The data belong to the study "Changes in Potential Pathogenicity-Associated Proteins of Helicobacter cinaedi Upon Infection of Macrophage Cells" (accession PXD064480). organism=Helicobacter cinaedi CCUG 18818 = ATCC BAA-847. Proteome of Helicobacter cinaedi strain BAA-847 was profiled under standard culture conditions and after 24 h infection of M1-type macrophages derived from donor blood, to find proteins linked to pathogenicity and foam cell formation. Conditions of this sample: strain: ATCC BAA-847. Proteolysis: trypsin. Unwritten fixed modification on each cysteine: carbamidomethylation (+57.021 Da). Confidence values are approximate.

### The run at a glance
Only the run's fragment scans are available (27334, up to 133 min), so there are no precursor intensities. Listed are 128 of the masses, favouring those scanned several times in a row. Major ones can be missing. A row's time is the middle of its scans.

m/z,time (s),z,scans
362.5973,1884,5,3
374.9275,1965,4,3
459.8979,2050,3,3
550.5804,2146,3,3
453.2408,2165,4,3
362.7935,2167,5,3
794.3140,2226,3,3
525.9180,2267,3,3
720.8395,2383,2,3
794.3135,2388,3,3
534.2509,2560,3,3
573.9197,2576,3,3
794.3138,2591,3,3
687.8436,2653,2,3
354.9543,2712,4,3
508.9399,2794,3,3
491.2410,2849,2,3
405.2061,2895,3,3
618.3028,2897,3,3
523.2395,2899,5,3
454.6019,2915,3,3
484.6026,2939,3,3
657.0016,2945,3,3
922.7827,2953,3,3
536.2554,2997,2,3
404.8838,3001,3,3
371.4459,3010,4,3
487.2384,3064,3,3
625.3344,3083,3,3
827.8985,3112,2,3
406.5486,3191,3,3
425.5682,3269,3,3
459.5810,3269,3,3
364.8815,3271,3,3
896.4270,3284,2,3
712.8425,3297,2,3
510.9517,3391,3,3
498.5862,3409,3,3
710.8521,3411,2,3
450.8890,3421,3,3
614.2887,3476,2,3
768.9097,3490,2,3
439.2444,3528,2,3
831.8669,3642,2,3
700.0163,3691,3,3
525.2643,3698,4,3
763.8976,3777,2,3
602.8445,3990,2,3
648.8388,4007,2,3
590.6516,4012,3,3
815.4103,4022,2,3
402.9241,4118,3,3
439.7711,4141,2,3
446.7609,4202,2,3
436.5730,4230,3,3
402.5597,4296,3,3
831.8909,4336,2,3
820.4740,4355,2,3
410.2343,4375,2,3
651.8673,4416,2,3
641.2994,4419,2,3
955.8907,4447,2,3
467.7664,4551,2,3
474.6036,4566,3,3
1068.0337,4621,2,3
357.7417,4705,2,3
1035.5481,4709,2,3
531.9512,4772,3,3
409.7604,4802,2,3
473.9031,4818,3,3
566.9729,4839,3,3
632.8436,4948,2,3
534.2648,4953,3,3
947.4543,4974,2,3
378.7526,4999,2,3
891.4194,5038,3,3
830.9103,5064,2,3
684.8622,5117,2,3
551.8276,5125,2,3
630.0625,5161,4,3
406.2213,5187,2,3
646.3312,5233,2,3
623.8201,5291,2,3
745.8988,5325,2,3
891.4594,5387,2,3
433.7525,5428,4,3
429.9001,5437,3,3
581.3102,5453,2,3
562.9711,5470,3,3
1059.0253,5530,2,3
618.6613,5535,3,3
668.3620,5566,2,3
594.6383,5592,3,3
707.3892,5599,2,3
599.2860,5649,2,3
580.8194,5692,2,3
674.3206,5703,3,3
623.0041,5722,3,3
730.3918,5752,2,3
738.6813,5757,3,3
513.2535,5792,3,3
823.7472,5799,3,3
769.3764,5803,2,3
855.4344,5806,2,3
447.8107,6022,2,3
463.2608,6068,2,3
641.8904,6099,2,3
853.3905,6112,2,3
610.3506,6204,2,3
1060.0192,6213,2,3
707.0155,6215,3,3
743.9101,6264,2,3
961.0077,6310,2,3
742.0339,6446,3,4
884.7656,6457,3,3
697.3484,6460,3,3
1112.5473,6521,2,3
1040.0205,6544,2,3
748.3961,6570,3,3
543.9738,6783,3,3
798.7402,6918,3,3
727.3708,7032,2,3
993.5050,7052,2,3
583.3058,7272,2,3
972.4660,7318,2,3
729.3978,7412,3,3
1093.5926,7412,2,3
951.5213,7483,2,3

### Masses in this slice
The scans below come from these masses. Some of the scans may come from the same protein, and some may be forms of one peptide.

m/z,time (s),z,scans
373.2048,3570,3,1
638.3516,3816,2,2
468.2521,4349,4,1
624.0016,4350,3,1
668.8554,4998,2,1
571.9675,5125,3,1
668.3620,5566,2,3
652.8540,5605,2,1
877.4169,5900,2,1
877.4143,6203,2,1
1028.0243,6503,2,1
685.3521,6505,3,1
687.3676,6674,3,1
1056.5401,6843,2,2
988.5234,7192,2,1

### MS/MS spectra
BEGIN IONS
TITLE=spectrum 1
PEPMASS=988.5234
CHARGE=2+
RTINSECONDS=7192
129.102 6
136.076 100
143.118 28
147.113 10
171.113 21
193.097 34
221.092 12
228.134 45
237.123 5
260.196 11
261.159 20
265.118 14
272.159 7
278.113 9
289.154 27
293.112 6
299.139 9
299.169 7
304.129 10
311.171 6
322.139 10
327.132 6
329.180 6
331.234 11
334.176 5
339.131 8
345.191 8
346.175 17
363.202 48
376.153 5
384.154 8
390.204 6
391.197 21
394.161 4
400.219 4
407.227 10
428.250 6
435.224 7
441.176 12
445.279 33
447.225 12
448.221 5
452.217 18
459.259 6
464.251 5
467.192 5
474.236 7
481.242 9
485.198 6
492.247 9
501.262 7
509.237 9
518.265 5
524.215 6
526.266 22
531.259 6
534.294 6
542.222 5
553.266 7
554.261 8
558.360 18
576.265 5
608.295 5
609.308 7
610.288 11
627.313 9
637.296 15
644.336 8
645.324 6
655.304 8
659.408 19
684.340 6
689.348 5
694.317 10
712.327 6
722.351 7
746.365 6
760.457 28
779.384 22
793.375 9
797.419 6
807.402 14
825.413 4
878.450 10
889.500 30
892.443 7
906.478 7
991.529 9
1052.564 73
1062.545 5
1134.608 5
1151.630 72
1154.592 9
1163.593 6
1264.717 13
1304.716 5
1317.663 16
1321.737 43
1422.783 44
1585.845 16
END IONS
Identified fragments: 129.102 y1-H2O, 136.076 imm. Y, 143.118 a2, 147.113 y1, 171.113 b2, 193.097 internal GY-CO, 221.092 internal GY, 228.134 b3, 237.123 internal YT-CO, 260.196 y2, 265.118 internal YT, 272.159 internal TGI, 293.112 internal YE, 299.139 internal YY-CO, 299.169 internal LNA, 304.129 internal YTG-H2O, 311.171 internal TLN-H2O, 322.139 internal YTG, 327.132 internal YY, 329.180 internal TLN, 331.234 y3, 363.202 a4, 376.153 internal YET-H2O, 384.154 internal GYY, 391.197 b4, 394.161 internal YET, 400.219 internal TLNA, 428.250 y4-NH3, 435.224 internal YTGI, 445.279 y4, 526.266 a5, 554.261 b5, 558.360 y5, 627.313 a6, 637.296 b6-H2O, 655.304 b6, 659.408 y6, 694.317 b7-H2O, 712.327 b7, 760.457 y7, 797.419 a8, 807.402 b8-H2O, 825.413 b8, 889.500 y8, 906.478 b9-H2O, 1052.564 y9, 1134.608 y10-NH3, 1151.630 y10, 1264.717 y11, 1304.716 y12-NH3, 1321.737 y12, 1422.783 y13, 1585.845 y14
Assignment: GLGYYTGIVYETTLNALK
Confidence: near certain
Source protein: Histidine--tRNA ligase (hisS, A0AAI8QH06)
Apparently also in the isolation window: LGYNNVYYLVGGFNAWK [z=2] - 334.176 b3, 448.221 b4, 779.384 y7, 878.450 y8, 991.529 y9, 1154.592 y10, 1317.663 y11

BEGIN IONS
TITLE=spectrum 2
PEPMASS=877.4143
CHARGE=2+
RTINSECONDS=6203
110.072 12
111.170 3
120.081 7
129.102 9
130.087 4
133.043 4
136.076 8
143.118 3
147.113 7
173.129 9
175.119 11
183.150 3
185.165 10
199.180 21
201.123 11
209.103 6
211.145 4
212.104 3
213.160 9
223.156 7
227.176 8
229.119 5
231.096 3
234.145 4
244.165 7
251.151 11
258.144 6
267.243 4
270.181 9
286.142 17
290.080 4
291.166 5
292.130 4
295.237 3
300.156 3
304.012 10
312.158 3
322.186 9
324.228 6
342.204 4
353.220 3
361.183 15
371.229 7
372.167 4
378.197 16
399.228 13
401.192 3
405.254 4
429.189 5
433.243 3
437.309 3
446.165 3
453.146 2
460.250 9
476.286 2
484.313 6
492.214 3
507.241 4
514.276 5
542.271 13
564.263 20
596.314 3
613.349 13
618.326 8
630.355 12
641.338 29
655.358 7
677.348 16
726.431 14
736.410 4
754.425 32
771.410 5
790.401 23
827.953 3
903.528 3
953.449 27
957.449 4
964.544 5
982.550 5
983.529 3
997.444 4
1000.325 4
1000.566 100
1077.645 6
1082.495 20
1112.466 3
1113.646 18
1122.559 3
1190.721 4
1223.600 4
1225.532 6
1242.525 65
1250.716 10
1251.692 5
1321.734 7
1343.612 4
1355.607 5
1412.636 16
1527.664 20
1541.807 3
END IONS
Identified fragments: 133.043 imm. C(cam), 136.076 imm. Y, 175.119 y1, 199.180 a2, 227.176 b2, 270.181 internal GIV, 286.142 internal LN(+0.98)G, 342.204 b3, 361.183 y3, 371.229 a4, 399.228 b4, 453.146 internal CEY, 460.250 y4, 630.355 y6, 790.401 y7, 953.449 y8, 1082.495 y9, 1242.525 y10, 1355.607 y11, 1412.636 y12, 1527.664 y13
Assignment: ILN(+0.98)GICEYCGIVGER
Confidence: near certain
Source protein: Histidine--tRNA ligase (hisS, A0AAI8QH06)

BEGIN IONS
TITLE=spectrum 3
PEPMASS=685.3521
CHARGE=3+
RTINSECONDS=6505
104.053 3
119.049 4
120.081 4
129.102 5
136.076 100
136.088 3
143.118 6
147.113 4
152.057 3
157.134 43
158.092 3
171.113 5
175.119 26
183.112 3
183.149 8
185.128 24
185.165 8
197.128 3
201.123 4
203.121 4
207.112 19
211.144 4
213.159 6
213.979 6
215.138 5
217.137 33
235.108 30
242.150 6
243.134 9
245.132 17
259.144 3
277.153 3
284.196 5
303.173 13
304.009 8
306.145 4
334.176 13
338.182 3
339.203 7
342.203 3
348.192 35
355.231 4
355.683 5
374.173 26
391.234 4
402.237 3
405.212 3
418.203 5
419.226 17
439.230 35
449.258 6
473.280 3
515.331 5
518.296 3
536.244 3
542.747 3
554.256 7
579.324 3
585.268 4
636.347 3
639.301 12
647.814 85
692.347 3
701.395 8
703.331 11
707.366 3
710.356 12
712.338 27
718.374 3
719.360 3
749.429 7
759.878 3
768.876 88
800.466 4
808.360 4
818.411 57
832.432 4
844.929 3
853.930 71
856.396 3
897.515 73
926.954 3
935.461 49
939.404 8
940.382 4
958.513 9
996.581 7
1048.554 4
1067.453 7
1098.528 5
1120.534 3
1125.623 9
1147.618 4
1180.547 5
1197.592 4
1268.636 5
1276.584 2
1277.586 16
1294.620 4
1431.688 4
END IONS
Identified fragments: 104.053 imm. M, 136.076 imm. Y, 143.118 internal AV-CO, 157.134 a2, 158.092 y1-NH3, 171.113 internal AV, 175.119 y1, 183.149 internal PL-CO, 185.128 b2, 185.165 internal VL-CO, 207.112 internal YA-CO, 211.144 internal PL, 213.159 internal VL, 215.138 internal LE-CO, 235.108 internal YA, 242.150 internal LQ, 243.134 internal LE, 277.153 internal LY, 284.196 internal AVL, 334.176 internal YAV, 338.182 y2, 339.203 internal PLQ, 342.203 internal VLE, 348.192 b3, 355.683 y5++, 391.234 a4, 419.226 b4, 439.230 y3, 518.296 b5, 536.244 y4-H2O, 542.747 y8++, 554.256 y4, 585.268 internal PLQMD, 639.301 y10-NH3++, 647.814 y10++, 692.347 y5-H2O, 703.331 y11-H2O++, 710.356 y5, 712.338 y11++, 759.878 y12-H2O++, 768.876 y12++, 808.360 y6-NH3, 818.411 y13++, 844.929 y14-H2O++, 853.930 y14++, 926.954 y15-NH3++, 935.461 y15++, 939.404 y7-NH3, 1067.453 y8-NH3, 1180.547 y9-NH3, 1277.586 y10-NH3, 1294.620 y10
Assignment: ALYAVLEPLQMDRDTYR
Confidence: near certain
Source protein: Histidine--tRNA ligase (hisS, A0AAI8QH06)
Apparently also in the isolation window: MIEVPVGEAVLGR [z=2] - 245.132 b2, 374.173 b3, 515.331 y5, 701.395 y7, 800.466 y8, 897.515 y9, 996.581 y10, 1125.623 y11

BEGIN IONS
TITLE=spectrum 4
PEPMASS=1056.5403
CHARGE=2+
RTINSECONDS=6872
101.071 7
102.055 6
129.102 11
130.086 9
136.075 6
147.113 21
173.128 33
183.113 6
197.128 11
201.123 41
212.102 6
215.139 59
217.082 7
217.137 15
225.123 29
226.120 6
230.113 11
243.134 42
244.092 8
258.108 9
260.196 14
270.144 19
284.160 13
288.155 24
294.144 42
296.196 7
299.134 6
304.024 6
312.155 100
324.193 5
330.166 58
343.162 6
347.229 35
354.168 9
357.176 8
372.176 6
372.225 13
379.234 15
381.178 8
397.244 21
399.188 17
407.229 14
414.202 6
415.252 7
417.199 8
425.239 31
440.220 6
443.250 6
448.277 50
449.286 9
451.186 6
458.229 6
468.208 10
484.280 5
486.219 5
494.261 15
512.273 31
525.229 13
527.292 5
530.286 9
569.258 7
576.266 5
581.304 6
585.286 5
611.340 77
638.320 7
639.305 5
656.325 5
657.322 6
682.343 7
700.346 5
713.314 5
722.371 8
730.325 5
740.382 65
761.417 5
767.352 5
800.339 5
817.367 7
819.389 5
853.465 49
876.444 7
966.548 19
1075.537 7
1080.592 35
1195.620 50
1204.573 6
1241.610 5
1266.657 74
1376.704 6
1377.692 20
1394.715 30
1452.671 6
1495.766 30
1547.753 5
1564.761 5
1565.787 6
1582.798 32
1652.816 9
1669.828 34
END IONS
Identified fragments: 101.071 imm. Q, 102.055 a1, 129.102 y1-H2O, 130.086 y1-NH3, 136.075 imm. Y, 147.113 y1, 173.128 internal LS-CO, 183.113 internal LS-H2O, 201.123 internal LS, 212.102 internal TQ-H2O, 215.139 a2, 225.123 b2-H2O, 230.113 internal TQ, 243.134 b2, 260.196 y2, 270.144 internal SLS-H2O, 288.155 internal SLS, 312.155 b3-H2O, 330.166 b3, 343.162 internal DNL, 347.229 y3, 415.252 a4, 425.239 b4-H2O, 443.250 b4, 448.277 y4, 512.273 b5-H2O, 530.286 b5, 611.340 y5, 700.346 b7-H2O, 722.371 y6-H2O, 740.382 y6, 853.465 y7, 966.548 y8, 1080.592 y9, 1195.620 y10, 1241.610 b12-H2O, 1266.657 y11, 1376.704 y12-H2O, 1377.692 y12-NH3, 1394.715 y12, 1495.766 y13, 1582.798 y14, 1669.828 y15
Assignment: ELSLSSTQADNLLEYTSIK
Confidence: near certain
Source protein: Histidine--tRNA ligase (hisS, A0AAI8QH06)
Apparently also in the isolation window: MLQDMQEELNEDLQTFEAQDSSSKPQK [z=3] - 372.225 y3, 761.417 y7, 876.444 y8, 1075.537 y10, 1204.573 y11

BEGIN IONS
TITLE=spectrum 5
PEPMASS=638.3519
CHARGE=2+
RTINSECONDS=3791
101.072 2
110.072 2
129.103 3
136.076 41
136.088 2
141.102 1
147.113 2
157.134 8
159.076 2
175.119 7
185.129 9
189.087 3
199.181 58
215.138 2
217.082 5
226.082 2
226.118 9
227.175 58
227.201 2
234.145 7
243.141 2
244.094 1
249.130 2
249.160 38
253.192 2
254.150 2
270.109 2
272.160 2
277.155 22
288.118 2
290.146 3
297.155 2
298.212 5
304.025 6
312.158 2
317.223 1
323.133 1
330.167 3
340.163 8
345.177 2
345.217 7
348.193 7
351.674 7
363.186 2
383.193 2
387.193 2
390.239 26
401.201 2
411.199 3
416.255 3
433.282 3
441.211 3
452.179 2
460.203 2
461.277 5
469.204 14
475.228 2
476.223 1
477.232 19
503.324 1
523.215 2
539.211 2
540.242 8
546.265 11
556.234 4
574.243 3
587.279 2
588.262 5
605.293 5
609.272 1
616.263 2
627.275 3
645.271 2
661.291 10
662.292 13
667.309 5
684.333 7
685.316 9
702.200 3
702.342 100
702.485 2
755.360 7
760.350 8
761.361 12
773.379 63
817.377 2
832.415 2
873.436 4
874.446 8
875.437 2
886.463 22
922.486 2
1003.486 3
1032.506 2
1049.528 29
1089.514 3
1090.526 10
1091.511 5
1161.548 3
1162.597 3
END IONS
Identified fragments: 101.072 imm. Q, 129.103 y1-H2O, 136.076 imm. Y, 147.113 y1, 189.087 internal ES-CO, 199.181 a2, 217.082 internal ES, 226.082 internal NE-H2O, 226.118 internal PQ, 227.175 b2, 234.145 y2, 244.094 internal NE, 249.160 internal LY-CO, 277.155 internal LY, 297.155 internal APQ, 340.163 internal PQN, 345.177 y3-H2O, 348.193 internal YIA, 351.674 y6++, 363.186 y3, 387.193 y7++, 390.239 b3, 411.199 internal APQN, 460.203 y4-NH3, 461.277 internal LYIA, 469.204 internal PQNE, 477.232 y4, 503.324 b4, 556.234 internal PQNES, 587.279 y5-H2O, 588.262 y5-NH3, 605.293 y5, 684.333 y6-H2O, 685.316 y6-NH3, 702.342 y6, 773.379 y7, 886.463 y8, 1032.506 y9-NH3, 1049.528 y9
Assignment: ILYIAPQNESK
Confidence: near certain
Source protein: Zinc ribbon domain protein (HCBAA847_0271, A0AAI8ML17)
Apparently also in the isolation window: LASELVDAANDR [z=2] - 175.119 y1, 185.129 b2, 272.160 b3, 290.146 y2, 401.201 b4, 475.228 y4, 546.265 y5, 661.291 y6, 1089.514 y10

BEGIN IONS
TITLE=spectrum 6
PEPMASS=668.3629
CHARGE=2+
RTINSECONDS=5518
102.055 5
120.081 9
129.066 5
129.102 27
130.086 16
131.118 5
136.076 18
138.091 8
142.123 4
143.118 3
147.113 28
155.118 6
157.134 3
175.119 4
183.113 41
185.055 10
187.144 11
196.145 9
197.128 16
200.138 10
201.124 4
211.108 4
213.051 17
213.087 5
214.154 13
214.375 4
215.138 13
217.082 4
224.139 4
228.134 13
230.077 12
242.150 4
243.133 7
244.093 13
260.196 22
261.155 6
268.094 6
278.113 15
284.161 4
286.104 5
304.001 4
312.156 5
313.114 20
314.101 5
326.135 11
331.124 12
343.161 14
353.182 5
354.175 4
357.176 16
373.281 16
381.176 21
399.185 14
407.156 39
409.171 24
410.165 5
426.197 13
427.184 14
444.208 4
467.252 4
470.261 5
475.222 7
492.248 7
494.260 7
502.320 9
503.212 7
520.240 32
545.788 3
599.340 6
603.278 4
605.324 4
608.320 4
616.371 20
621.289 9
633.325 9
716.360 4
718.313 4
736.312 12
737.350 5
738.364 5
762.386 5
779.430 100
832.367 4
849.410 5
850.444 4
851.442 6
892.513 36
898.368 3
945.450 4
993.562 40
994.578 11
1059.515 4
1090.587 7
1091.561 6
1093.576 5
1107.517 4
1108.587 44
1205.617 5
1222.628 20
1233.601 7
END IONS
Identified fragments: 102.055 imm. E, 129.102 y1-H2O, 130.086 y1-NH3, 136.076 imm. Y, 147.113 y1, 187.144 internal TI-CO, 197.128 internal TI-H2O, 200.138 a2, 211.108 b2-NH3, 215.138 internal TI, 217.082 internal DT, 228.134 b2, 230.077 internal ND, 243.133 internal EI, 244.093 internal NE, 260.196 y2, 278.113 internal YN, 313.114 internal NDT-H2O, 326.135 b3-NH3, 331.124 internal NDT, 343.161 b3, 357.176 internal NEI, 373.281 y3, 407.156 internal YNE, 426.197 b4-H2O, 427.184 b4-NH3, 444.208 b4, 470.261 internal NEII, 492.248 internal TIYN, 502.320 y4, 520.240 internal IYNE, 545.788 y9-H2O++, 599.340 y5-NH3, 616.371 y5, 779.430 y6, 892.513 y7, 993.562 y8, 1090.587 y9-H2O, 1091.561 y9-NH3, 1108.587 y9, 1222.628 y10
Assignment: LNDTIYNEIIK
Confidence: near certain
Source protein: Zinc ribbon domain protein (HCBAA847_0271, A0AAI8ML17)

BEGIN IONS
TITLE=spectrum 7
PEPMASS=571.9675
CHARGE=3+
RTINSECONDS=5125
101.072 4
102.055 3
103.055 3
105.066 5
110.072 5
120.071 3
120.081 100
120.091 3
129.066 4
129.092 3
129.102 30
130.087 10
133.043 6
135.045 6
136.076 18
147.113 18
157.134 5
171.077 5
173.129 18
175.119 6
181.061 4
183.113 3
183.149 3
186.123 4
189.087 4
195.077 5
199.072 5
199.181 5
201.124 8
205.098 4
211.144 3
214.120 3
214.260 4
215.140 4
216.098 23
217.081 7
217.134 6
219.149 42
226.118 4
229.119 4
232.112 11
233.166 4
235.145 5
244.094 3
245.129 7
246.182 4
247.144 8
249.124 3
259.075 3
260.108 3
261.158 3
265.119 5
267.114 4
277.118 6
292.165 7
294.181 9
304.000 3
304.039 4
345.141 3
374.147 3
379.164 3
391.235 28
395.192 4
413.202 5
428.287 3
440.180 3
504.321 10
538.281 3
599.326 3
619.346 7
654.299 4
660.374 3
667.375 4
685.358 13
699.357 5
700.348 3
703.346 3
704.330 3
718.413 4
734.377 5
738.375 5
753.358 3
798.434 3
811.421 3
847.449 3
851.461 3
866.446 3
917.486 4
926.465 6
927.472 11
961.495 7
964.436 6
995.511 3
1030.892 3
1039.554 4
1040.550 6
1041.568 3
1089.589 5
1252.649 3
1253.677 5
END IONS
Identified fragments: 101.072 imm. Q, 102.055 imm. E, 120.081 imm. F, 129.102 y1-H2O, 130.087 y1-NH3, 136.076 imm. Y, 147.113 y1, 219.149 a2, 247.144 b2, 294.181 y2, 379.164 internal SQY, 391.235 y3, 504.321 y4, 619.346 y5, 718.413 y6, 734.377 y12++, 847.449 y7, 961.495 y8, 1089.589 y9, 1252.649 y10
Assignment: FVSQYKNEVDLPFK
Confidence: near certain
Source protein: Histidine--tRNA ligase (hisS, A0AAI8QH06)

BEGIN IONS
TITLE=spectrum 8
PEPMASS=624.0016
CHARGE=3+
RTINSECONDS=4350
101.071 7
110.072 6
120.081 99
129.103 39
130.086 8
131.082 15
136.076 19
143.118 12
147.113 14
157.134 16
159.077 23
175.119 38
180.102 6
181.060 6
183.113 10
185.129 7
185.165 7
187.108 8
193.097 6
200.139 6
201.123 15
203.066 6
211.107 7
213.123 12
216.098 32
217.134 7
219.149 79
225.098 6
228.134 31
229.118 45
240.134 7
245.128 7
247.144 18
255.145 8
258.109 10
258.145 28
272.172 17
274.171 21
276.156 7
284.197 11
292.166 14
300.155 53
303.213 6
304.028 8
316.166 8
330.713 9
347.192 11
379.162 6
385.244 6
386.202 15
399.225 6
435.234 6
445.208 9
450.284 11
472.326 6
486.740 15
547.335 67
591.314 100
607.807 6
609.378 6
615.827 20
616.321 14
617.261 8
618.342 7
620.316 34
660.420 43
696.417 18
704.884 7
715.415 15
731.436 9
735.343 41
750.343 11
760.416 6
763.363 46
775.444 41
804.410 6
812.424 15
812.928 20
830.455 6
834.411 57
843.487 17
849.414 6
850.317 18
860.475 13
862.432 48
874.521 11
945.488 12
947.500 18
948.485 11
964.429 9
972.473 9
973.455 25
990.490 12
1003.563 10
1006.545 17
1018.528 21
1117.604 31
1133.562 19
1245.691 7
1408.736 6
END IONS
Against scan 7, the neutral mass is about 156.10 Da heavier. The peaks in common include scan 7's b2. Shifted by that mass: that scan's y1 to 303.213 (y2 here), y2 to 450.284 (y3 here), y3 to 547.335 (y4 here), y4 to 660.420 (y5 here), y5 to 775.444 (y6 here).
Identified fragments: 101.071 imm. Q, 120.081 imm. F, 136.076 imm. Y, 175.119 y1, 217.134 y3-NH3++, 219.149 a2, 247.144 b2, 274.171 y4++, 303.213 y2, 316.166 b3-H2O, 330.713 y5++, 379.162 internal SQY, 445.208 b4-NH3, 450.284 y3, 547.335 y4, 660.420 y5, 704.884 y11++, 775.444 y6, 812.424 y13++, 812.928 y13++ iso1, 849.414 b7-H2O, 874.521 y7, 1003.563 y8, 1117.604 y9, 1245.691 y10
Assignment: FVSQYKNEVDLPFKR
Confidence: near certain
Source protein: Histidine--tRNA ligase (hisS, A0AAI8QH06)
Apparently also in the isolation window: SAVQVGDPFAEK [z=2] - 147.113 y1, 159.077 b2, 258.145 b3, 276.156 y2, 347.192 y3, 386.202 b4, 591.314 y5, 763.363 y7, 862.432 y8, 972.473 b10, 990.490 y9

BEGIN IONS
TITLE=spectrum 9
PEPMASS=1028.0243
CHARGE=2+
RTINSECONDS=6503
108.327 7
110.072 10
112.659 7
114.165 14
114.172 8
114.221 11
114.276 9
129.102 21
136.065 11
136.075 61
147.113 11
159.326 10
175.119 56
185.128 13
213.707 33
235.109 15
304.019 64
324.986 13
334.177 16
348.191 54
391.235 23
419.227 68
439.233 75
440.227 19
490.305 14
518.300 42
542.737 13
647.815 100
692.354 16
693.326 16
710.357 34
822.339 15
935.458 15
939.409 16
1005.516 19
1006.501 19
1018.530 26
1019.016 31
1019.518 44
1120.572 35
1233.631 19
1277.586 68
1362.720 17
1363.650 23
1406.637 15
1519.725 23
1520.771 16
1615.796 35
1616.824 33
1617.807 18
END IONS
Identified fragments: 136.075 imm. Y, 175.119 y1, 185.128 b2, 235.109 internal YA, 334.177 internal YAV, 348.191 b3, 391.235 a4, 419.227 b4, 439.233 y3, 518.300 b5, 542.737 y8++, 647.815 y10++, 692.354 y5-H2O, 693.326 y5-NH3, 710.357 y5, 935.458 y15++, 939.409 y7-NH3, 1018.530 prec-H2O++, 1019.016 prec-NH3++, 1019.518 prec-NH3++ iso1, 1277.586 y10-NH3, 1406.637 y11-NH3, 1519.725 y12-NH3, 1615.796 b14, 1617.807 y13-H2O
Assignment: ALYAVLEPLQMDRDTYR selected as M+1
Confidence: near certain
Source protein: Histidine--tRNA ligase (hisS, A0AAI8QH06)

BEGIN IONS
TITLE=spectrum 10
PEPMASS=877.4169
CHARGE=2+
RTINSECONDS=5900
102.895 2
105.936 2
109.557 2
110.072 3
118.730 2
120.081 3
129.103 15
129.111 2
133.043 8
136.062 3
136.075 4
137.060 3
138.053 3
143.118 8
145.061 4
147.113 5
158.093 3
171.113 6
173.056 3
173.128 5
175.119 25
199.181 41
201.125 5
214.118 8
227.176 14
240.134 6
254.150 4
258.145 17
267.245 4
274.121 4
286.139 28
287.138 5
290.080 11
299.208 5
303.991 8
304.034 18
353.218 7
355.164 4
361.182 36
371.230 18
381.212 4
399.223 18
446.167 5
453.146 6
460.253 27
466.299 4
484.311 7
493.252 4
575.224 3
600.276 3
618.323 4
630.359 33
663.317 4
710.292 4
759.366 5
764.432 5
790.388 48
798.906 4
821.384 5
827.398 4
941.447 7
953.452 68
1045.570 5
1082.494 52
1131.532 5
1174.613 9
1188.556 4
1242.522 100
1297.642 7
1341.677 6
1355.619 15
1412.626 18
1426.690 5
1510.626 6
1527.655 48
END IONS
The same precursor as scan 2, but 5 min earlier. Recurring here: scan 2's y6, y7, y8, y9, y10, y11, y12 and y13.
Identified fragments: 133.043 imm. C(cam), 136.075 imm. Y, 143.118 internal GI-CO, 145.061 internal N(+0.98)G-CO, 158.093 y1-NH3, 171.113 internal GI, 173.056 internal N(+0.98)G, 175.119 y1, 199.181 a2, 227.176 b2, 274.121 internal IC, 286.139 internal LN(+0.98)G, 287.138 y2-NH3, 290.080 internal CE, 361.182 y3, 371.230 a4, 381.212 b4-H2O, 399.223 b4, 446.167 internal N(+0.98)GIC, 453.146 internal CEY, 460.253 y4, 630.359 y6, 790.388 y7, 953.452 y8, 1082.494 y9, 1242.522 y10, 1355.619 y11, 1412.626 y12, 1510.626 y13-NH3, 1527.655 y13
Assignment: ILN(+0.98)GICEYCGIVGER
Confidence: very likely
Source protein: Histidine--tRNA ligase (hisS, A0AAI8QH06)

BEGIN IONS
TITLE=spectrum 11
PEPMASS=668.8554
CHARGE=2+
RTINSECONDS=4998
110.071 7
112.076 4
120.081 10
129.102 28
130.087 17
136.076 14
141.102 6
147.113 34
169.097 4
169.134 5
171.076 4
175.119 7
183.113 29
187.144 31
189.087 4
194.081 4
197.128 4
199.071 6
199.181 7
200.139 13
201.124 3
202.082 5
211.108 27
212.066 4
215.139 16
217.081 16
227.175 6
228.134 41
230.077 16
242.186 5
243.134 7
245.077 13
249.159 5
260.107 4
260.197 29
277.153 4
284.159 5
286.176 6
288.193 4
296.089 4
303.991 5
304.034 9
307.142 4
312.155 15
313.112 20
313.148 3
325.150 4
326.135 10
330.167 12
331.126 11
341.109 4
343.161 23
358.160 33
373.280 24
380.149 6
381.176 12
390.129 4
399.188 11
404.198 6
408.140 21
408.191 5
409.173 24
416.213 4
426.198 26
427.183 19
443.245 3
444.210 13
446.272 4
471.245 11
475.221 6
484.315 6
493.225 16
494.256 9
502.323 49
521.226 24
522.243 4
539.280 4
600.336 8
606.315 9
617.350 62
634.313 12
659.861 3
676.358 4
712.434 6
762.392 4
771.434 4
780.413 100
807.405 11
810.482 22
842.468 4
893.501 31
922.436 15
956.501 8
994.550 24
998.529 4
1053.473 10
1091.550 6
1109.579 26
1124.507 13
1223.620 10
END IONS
Against scan 6, this peptide measures about 0.99 Da heavier. Shared peaks include that scan's b2, b3, b4, y1, y2, y3 and y4. Shifted by that mass: that scan's y5 to 617.350, y6 to 780.413, y7 to 893.501, y8 to 994.550, y9 to 1109.579.
Identified fragments: 129.102 y1-H2O, 130.087 y1-NH3, 136.076 imm. Y, 147.113 y1, 187.144 internal TI-CO, 189.087 internal DT-CO, 197.128 internal TI-H2O, 199.071 internal DT-H2O, 199.181 internal II-CO, 200.139 a2, 202.082 internal ND-CO, 211.108 b2-NH3, 215.139 internal TI, 217.081 internal DT, 227.175 internal II, 228.134 b2, 230.077 internal ND, 242.186 y2-H2O, 243.134 internal EI, 245.077 internal N(+0.98)E, 249.159 internal IY-CO, 260.197 y2, 277.153 internal IY, 312.155 internal DTI-H2O, 313.112 internal NDT-H2O, 325.150 b3-H2O, 326.135 b3-NH3, 330.167 internal DTI, 331.126 internal NDT, 343.161 b3, 358.160 internal N(+0.98)EI, 373.280 y3, 390.129 internal YN(+0.98)E-H2O, 408.140 internal YN(+0.98)E, 416.213 a4, 426.198 b4-H2O, 427.183 b4-NH3, 444.210 b4, 471.245 internal N(+0.98)EII, 484.315 y4-H2O, 493.225 internal DTIY, 502.323 y4, 521.226 internal IYN(+0.98)E, 539.280 b5-H2O, 617.350 y5, 780.413 y6, 893.501 y7, 994.550 y8, 1109.579 y9, 1223.620 y10
Assignment: LNDTIYN(+0.98)EIIK
Confidence: near certain
Source protein: Zinc ribbon domain protein (HCBAA847_0271, A0AAI8ML17)

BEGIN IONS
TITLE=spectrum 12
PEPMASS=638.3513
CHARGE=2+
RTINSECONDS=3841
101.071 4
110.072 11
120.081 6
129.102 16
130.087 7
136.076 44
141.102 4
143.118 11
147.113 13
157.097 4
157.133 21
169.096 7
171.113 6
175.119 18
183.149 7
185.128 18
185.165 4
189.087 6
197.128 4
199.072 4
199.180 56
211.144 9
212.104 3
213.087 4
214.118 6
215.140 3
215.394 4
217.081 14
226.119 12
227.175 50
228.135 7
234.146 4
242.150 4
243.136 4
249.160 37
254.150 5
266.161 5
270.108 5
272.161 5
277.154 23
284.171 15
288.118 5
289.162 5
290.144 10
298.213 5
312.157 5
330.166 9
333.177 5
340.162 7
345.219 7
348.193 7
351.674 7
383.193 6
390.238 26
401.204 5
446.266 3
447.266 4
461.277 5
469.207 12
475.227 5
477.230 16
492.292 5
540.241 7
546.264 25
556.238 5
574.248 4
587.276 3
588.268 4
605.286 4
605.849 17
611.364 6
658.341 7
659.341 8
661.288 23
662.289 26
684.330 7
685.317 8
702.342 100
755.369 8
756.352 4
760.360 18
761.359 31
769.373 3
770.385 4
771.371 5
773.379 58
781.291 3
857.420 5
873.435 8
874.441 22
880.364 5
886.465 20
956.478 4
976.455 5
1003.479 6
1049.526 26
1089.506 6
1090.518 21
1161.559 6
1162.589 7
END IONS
The same precursor as scan 5. Recurring here: that scan's y2, y4, y5, y6, y6++, y7, y8 and y9.
Identified fragments: 101.071 imm. Q, 129.102 y1-H2O, 130.087 y1-NH3, 136.076 imm. Y, 141.102 internal AP-CO, 147.113 y1, 157.133 internal IA-CO, 169.096 internal AP, 185.128 internal IA, 189.087 internal ES-CO, 199.072 internal ES-H2O, 199.180 a2, 217.081 internal ES, 226.119 internal PQ, 227.175 b2, 234.146 y2, 249.160 internal LY-CO, 277.154 internal LY, 340.162 internal PQN, 348.193 internal YIA, 351.674 y6++, 390.238 b3, 461.277 internal LYIA, 469.207 internal PQNE, 477.230 y4, 556.238 internal PQNES, 587.276 y5-H2O, 605.286 y5, 684.330 y6-H2O, 685.317 y6-NH3, 702.342 y6, 755.369 y7-H2O, 756.352 y7-NH3, 773.379 y7, 886.465 y8, 1049.526 y9
Assignment: ILYIAPQNESK
Confidence: near certain
Source protein: Zinc ribbon domain protein (HCBAA847_0271, A0AAI8ML17)

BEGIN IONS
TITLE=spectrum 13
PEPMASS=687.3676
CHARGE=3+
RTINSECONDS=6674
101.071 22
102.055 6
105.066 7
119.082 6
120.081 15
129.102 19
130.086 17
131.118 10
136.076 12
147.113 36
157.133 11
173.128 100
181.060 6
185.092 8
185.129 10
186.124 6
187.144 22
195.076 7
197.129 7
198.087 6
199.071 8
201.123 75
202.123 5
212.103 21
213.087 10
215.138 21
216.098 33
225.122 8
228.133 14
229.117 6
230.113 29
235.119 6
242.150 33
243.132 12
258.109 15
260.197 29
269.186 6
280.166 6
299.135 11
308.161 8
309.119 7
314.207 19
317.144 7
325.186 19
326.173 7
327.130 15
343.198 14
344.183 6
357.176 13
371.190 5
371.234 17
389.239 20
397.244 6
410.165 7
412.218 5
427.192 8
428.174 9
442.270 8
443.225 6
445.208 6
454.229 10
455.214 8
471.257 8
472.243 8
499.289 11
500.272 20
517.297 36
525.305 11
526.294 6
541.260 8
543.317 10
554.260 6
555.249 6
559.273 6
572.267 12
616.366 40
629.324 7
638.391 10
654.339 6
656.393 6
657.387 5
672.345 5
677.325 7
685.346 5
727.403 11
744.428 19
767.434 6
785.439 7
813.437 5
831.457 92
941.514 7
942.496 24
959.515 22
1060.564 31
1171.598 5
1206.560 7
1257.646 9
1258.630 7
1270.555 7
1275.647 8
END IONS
Identified fragments: 101.071 imm. Q, 102.055 imm. E, 129.102 y1-H2O, 130.086 y1-NH3, 147.113 y1, 173.128 a2, 187.144 internal TL-CO, 197.129 internal TL-H2O, 198.087 internal SQ-H2O, 201.123 b2, 212.103 internal QT-H2O, 215.138 internal TL, 216.098 internal SQ, 225.122 internal LE-H2O, 228.133 internal QV, 230.113 internal QT, 242.150 internal IQ, 243.132 internal LE, 258.109 internal QE, 260.197 y2, 299.135 internal SQT-H2O, 314.207 b3, 317.144 internal SQT, 325.186 internal IQT-H2O, 326.173 internal TLE-H2O, 343.198 internal IQT, 344.183 internal TLE, 357.176 internal VQE, 371.190 internal QEI, 389.239 y3, 442.270 b4, 443.225 internal QSQV, 471.257 y8-H2O++, 472.243 internal QTLE, 499.289 y4-H2O, 500.272 y4-NH3, 517.297 y4, 525.305 b5-H2O, 543.317 b5, 616.366 y5, 629.324 y11-H2O++, 638.391 b6-H2O, 656.393 b6, 727.403 y6-NH3, 744.428 y6, 767.434 b7-H2O, 785.439 b7, 831.457 y7, 942.496 y8-NH3, 959.515 y8, 1060.564 y9, 1171.598 y10-NH3, 1257.646 y11-H2O, 1258.630 y11-NH3, 1275.647 y11
Assignment: SLIQTLESQTQSQVQEIK
Confidence: near certain
Source protein: Zinc ribbon domain protein (HCBAA847_0271, A0AAI8ML17)

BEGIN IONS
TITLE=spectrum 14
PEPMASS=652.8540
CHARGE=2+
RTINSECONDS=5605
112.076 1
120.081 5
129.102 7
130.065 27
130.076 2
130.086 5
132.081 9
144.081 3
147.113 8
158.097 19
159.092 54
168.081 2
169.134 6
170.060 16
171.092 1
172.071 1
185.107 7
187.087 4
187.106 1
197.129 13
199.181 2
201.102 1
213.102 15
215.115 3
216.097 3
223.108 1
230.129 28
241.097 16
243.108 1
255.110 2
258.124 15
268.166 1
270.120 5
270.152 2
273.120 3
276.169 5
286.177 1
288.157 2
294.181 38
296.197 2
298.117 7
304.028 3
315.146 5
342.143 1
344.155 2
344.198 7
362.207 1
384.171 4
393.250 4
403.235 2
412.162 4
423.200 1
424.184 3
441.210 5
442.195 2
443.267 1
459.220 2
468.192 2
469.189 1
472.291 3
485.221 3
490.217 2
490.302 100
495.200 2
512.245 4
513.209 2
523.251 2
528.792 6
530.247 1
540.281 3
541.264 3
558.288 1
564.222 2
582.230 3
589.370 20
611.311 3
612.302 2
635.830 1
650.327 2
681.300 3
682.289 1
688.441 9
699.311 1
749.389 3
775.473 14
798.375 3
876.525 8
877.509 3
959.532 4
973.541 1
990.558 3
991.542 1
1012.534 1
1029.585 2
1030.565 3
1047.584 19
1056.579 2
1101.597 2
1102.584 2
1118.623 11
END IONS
Identified fragments: 120.081 imm. F, 129.102 y1-H2O, 130.086 y1-NH3, 147.113 y1, 159.092 imm. W, 169.134 internal VP-CO, 172.071 internal GN, 197.129 internal VP, 216.097 internal NT, 230.129 a2, 243.108 internal AGN, 255.110 internal GNT-H2O, 258.124 b2, 268.166 internal SVV-H2O, 273.120 internal GNT, 276.169 y2-H2O, 286.177 internal SVV, 288.157 internal TSV, 294.181 y2, 296.197 internal VVP, 315.146 b3, 344.155 internal AGNT, 344.198 internal PVF, 393.250 y3, 412.162 b4-NH3, 443.267 internal VPVF, 472.291 y4-H2O, 490.302 y4, 513.209 b5-NH3, 589.370 y5, 688.441 y6, 699.311 b7-NH3, 775.473 y7, 798.375 b8-NH3, 876.525 y8, 973.541 y9-NH3, 990.558 y9, 1029.585 y10-H2O, 1030.565 y10-NH3, 1047.584 y10, 1101.597 y11-NH3, 1118.623 y11
Assignment: WAGNTSVVPVFK
Confidence: near certain
Source protein: Zinc ribbon domain protein (HCBAA847_0271, A0AAI8ML17)

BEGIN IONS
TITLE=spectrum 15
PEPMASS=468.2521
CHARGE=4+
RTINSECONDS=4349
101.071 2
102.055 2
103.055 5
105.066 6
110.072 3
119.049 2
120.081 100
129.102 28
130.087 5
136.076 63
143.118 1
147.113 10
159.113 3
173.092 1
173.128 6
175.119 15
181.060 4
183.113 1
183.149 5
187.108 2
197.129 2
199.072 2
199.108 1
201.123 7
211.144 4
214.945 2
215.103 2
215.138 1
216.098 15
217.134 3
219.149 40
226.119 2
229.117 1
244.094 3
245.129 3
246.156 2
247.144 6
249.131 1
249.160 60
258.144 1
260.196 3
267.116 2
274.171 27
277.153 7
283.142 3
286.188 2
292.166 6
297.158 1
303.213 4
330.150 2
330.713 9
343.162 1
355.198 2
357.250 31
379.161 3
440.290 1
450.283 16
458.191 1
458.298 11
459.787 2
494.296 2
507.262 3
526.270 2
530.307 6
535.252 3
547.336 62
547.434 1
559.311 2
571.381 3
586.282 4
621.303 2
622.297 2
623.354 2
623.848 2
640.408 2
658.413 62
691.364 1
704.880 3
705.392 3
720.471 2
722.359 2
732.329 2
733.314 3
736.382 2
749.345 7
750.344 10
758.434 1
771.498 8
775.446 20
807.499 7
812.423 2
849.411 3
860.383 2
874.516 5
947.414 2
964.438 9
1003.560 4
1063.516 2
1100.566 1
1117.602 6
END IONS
The same neutral mass as scan 8, in a different charge state and at about the same time. Shared peaks include scan 8's y4++, y5++, y6, y7, y8, y9, y11++ and y13++.
Identified fragments: 101.071 imm. Q, 102.055 imm. E, 120.081 imm. F, 136.076 imm. Y, 159.113 internal VS-CO, 175.119 y1, 183.149 internal LP-CO, 187.108 internal VS, 201.123 internal EV-CO, 211.144 internal LP, 215.103 internal VD, 216.098 internal SQ, 217.134 y3-NH3++, 219.149 a2, 229.117 internal EV, 244.094 internal NE, 245.129 internal PF, 247.144 b2, 274.171 y4++, 286.188 y2-NH3, 292.166 internal YK, 303.213 y2, 330.713 y5++, 343.162 internal NEV, 379.161 internal SQY, 450.283 y3, 458.191 internal NEVD, 530.307 y4-NH3, 535.252 internal YKNE, 547.336 y4, 559.311 y9++, 623.354 y10++, 704.880 y11++, 775.446 y6, 812.423 y13++, 874.516 y7, 1003.560 y8, 1100.566 y9-NH3, 1117.602 y9
Assignment: FVSQYKNEVDLPFKR
Confidence: near certain
Source protein: Histidine--tRNA ligase (hisS, A0AAI8QH06)
Apparently also in the isolation window: YISITPIK [z=2] - 147.113 y1, 260.196 y2, 277.153 b2, 357.250 y3, 458.298 y4, 571.381 y5, 658.413 y6, 771.498 y7

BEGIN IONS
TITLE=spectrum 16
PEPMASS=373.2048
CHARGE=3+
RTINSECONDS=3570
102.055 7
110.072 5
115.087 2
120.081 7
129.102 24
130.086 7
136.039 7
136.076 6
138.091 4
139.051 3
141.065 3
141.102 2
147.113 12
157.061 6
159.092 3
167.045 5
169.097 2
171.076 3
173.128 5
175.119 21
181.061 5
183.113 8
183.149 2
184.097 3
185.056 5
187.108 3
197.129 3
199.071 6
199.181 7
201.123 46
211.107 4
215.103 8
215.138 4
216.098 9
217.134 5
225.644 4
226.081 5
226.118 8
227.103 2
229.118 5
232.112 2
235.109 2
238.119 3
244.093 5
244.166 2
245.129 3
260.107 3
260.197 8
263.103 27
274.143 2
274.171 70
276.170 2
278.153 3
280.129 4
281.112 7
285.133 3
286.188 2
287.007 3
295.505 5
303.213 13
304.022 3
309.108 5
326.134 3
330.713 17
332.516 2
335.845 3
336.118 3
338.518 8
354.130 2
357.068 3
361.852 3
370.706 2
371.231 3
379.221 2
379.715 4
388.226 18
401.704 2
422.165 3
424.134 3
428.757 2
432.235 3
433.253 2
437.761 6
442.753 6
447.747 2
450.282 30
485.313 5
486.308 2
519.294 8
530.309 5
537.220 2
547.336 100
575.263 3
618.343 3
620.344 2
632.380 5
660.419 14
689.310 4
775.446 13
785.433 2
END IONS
Relative to scan 15, the neutral mass is about 752.39 Da lighter. The peaks in common include that scan's y1, y2, y3, y4, y4++, y5++ and y6.
Identified fragments: 102.055 imm. E, 120.081 imm. F, 175.119 y1, 187.108 internal VD-CO, 201.123 internal EV-CO, 211.107 internal EV-H2O, 215.103 internal VD, 216.098 a2, 217.134 y3-NH3++, 225.644 y3++, 226.081 b2-H2O, 229.118 internal EV, 244.093 b2, 245.129 internal PF, 274.171 y4++, 276.170 internal FK, 286.188 y2-NH3, 303.213 y2, 326.134 b3-NH3, 330.713 y5++, 379.221 y6-H2O++, 379.715 y6-NH3++, 388.226 y6++, 428.757 y7-H2O++, 433.253 y3-NH3, 437.761 y7++, 450.282 y3, 486.308 internal LPFK, 530.309 y4-NH3, 547.336 y4, 660.419 y5, 775.446 y6
Assignment: NEVDLPFKR
Confidence: near certain
Source protein: Histidine--tRNA ligase (hisS, A0AAI8QH06)

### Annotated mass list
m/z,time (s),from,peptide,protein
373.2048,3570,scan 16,NEVDLPFKR,hisS
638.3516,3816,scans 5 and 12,ILYIAPQNESK,Zinc ribbon domain protein (A0AAI8ML17)
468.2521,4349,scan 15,FVSQYKNEVDLPFKR,hisS
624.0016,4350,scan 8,FVSQYKNEVDLPFKR,hisS
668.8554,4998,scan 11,LNDTIYN(+0.98)EIIK,Zinc ribbon domain protein (A0AAI8ML17)
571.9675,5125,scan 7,FVSQYKNEVDLPFK,hisS
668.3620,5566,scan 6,LNDTIYNEIIK,Zinc ribbon domain protein (A0AAI8ML17)
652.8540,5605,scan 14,WAGNTSVVPVFK,Zinc ribbon domain protein (A0AAI8ML17)
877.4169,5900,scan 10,ILN(+0.98)GICEYCGIVGER,hisS
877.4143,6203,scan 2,ILN(+0.98)GICEYCGIVGER,hisS
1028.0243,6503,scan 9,ALYAVLEPLQMDRDTYR selected as M+1,hisS
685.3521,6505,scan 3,ALYAVLEPLQMDRDTYR,hisS
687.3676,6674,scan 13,SLIQTLESQTQSQVQEIK,Zinc ribbon domain protein (A0AAI8ML17)
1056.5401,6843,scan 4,ELSLSSTQADNLLEYTSIK,hisS
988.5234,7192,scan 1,GLGYYTGIVYETTLNALK,hisS

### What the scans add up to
- Scans 1, 2, 3, 4, 7, 8, 9, 10, 15 and 16: 7 peptides of Histidine--tRNA ligase (hisS, A0AAI8QH06). These scans cover residues 89-103, 167-181, 208-226, 257-273 and 281-298 of its 449 residues.
- Scans 5, 6, 11, 12, 13 and 14: 4 peptides of Zinc ribbon domain protein (HCBAA847_0271, A0AAI8ML17). These scans cover residues 137-154, 185-196, 206-216 and 229-239 of its 249 residues.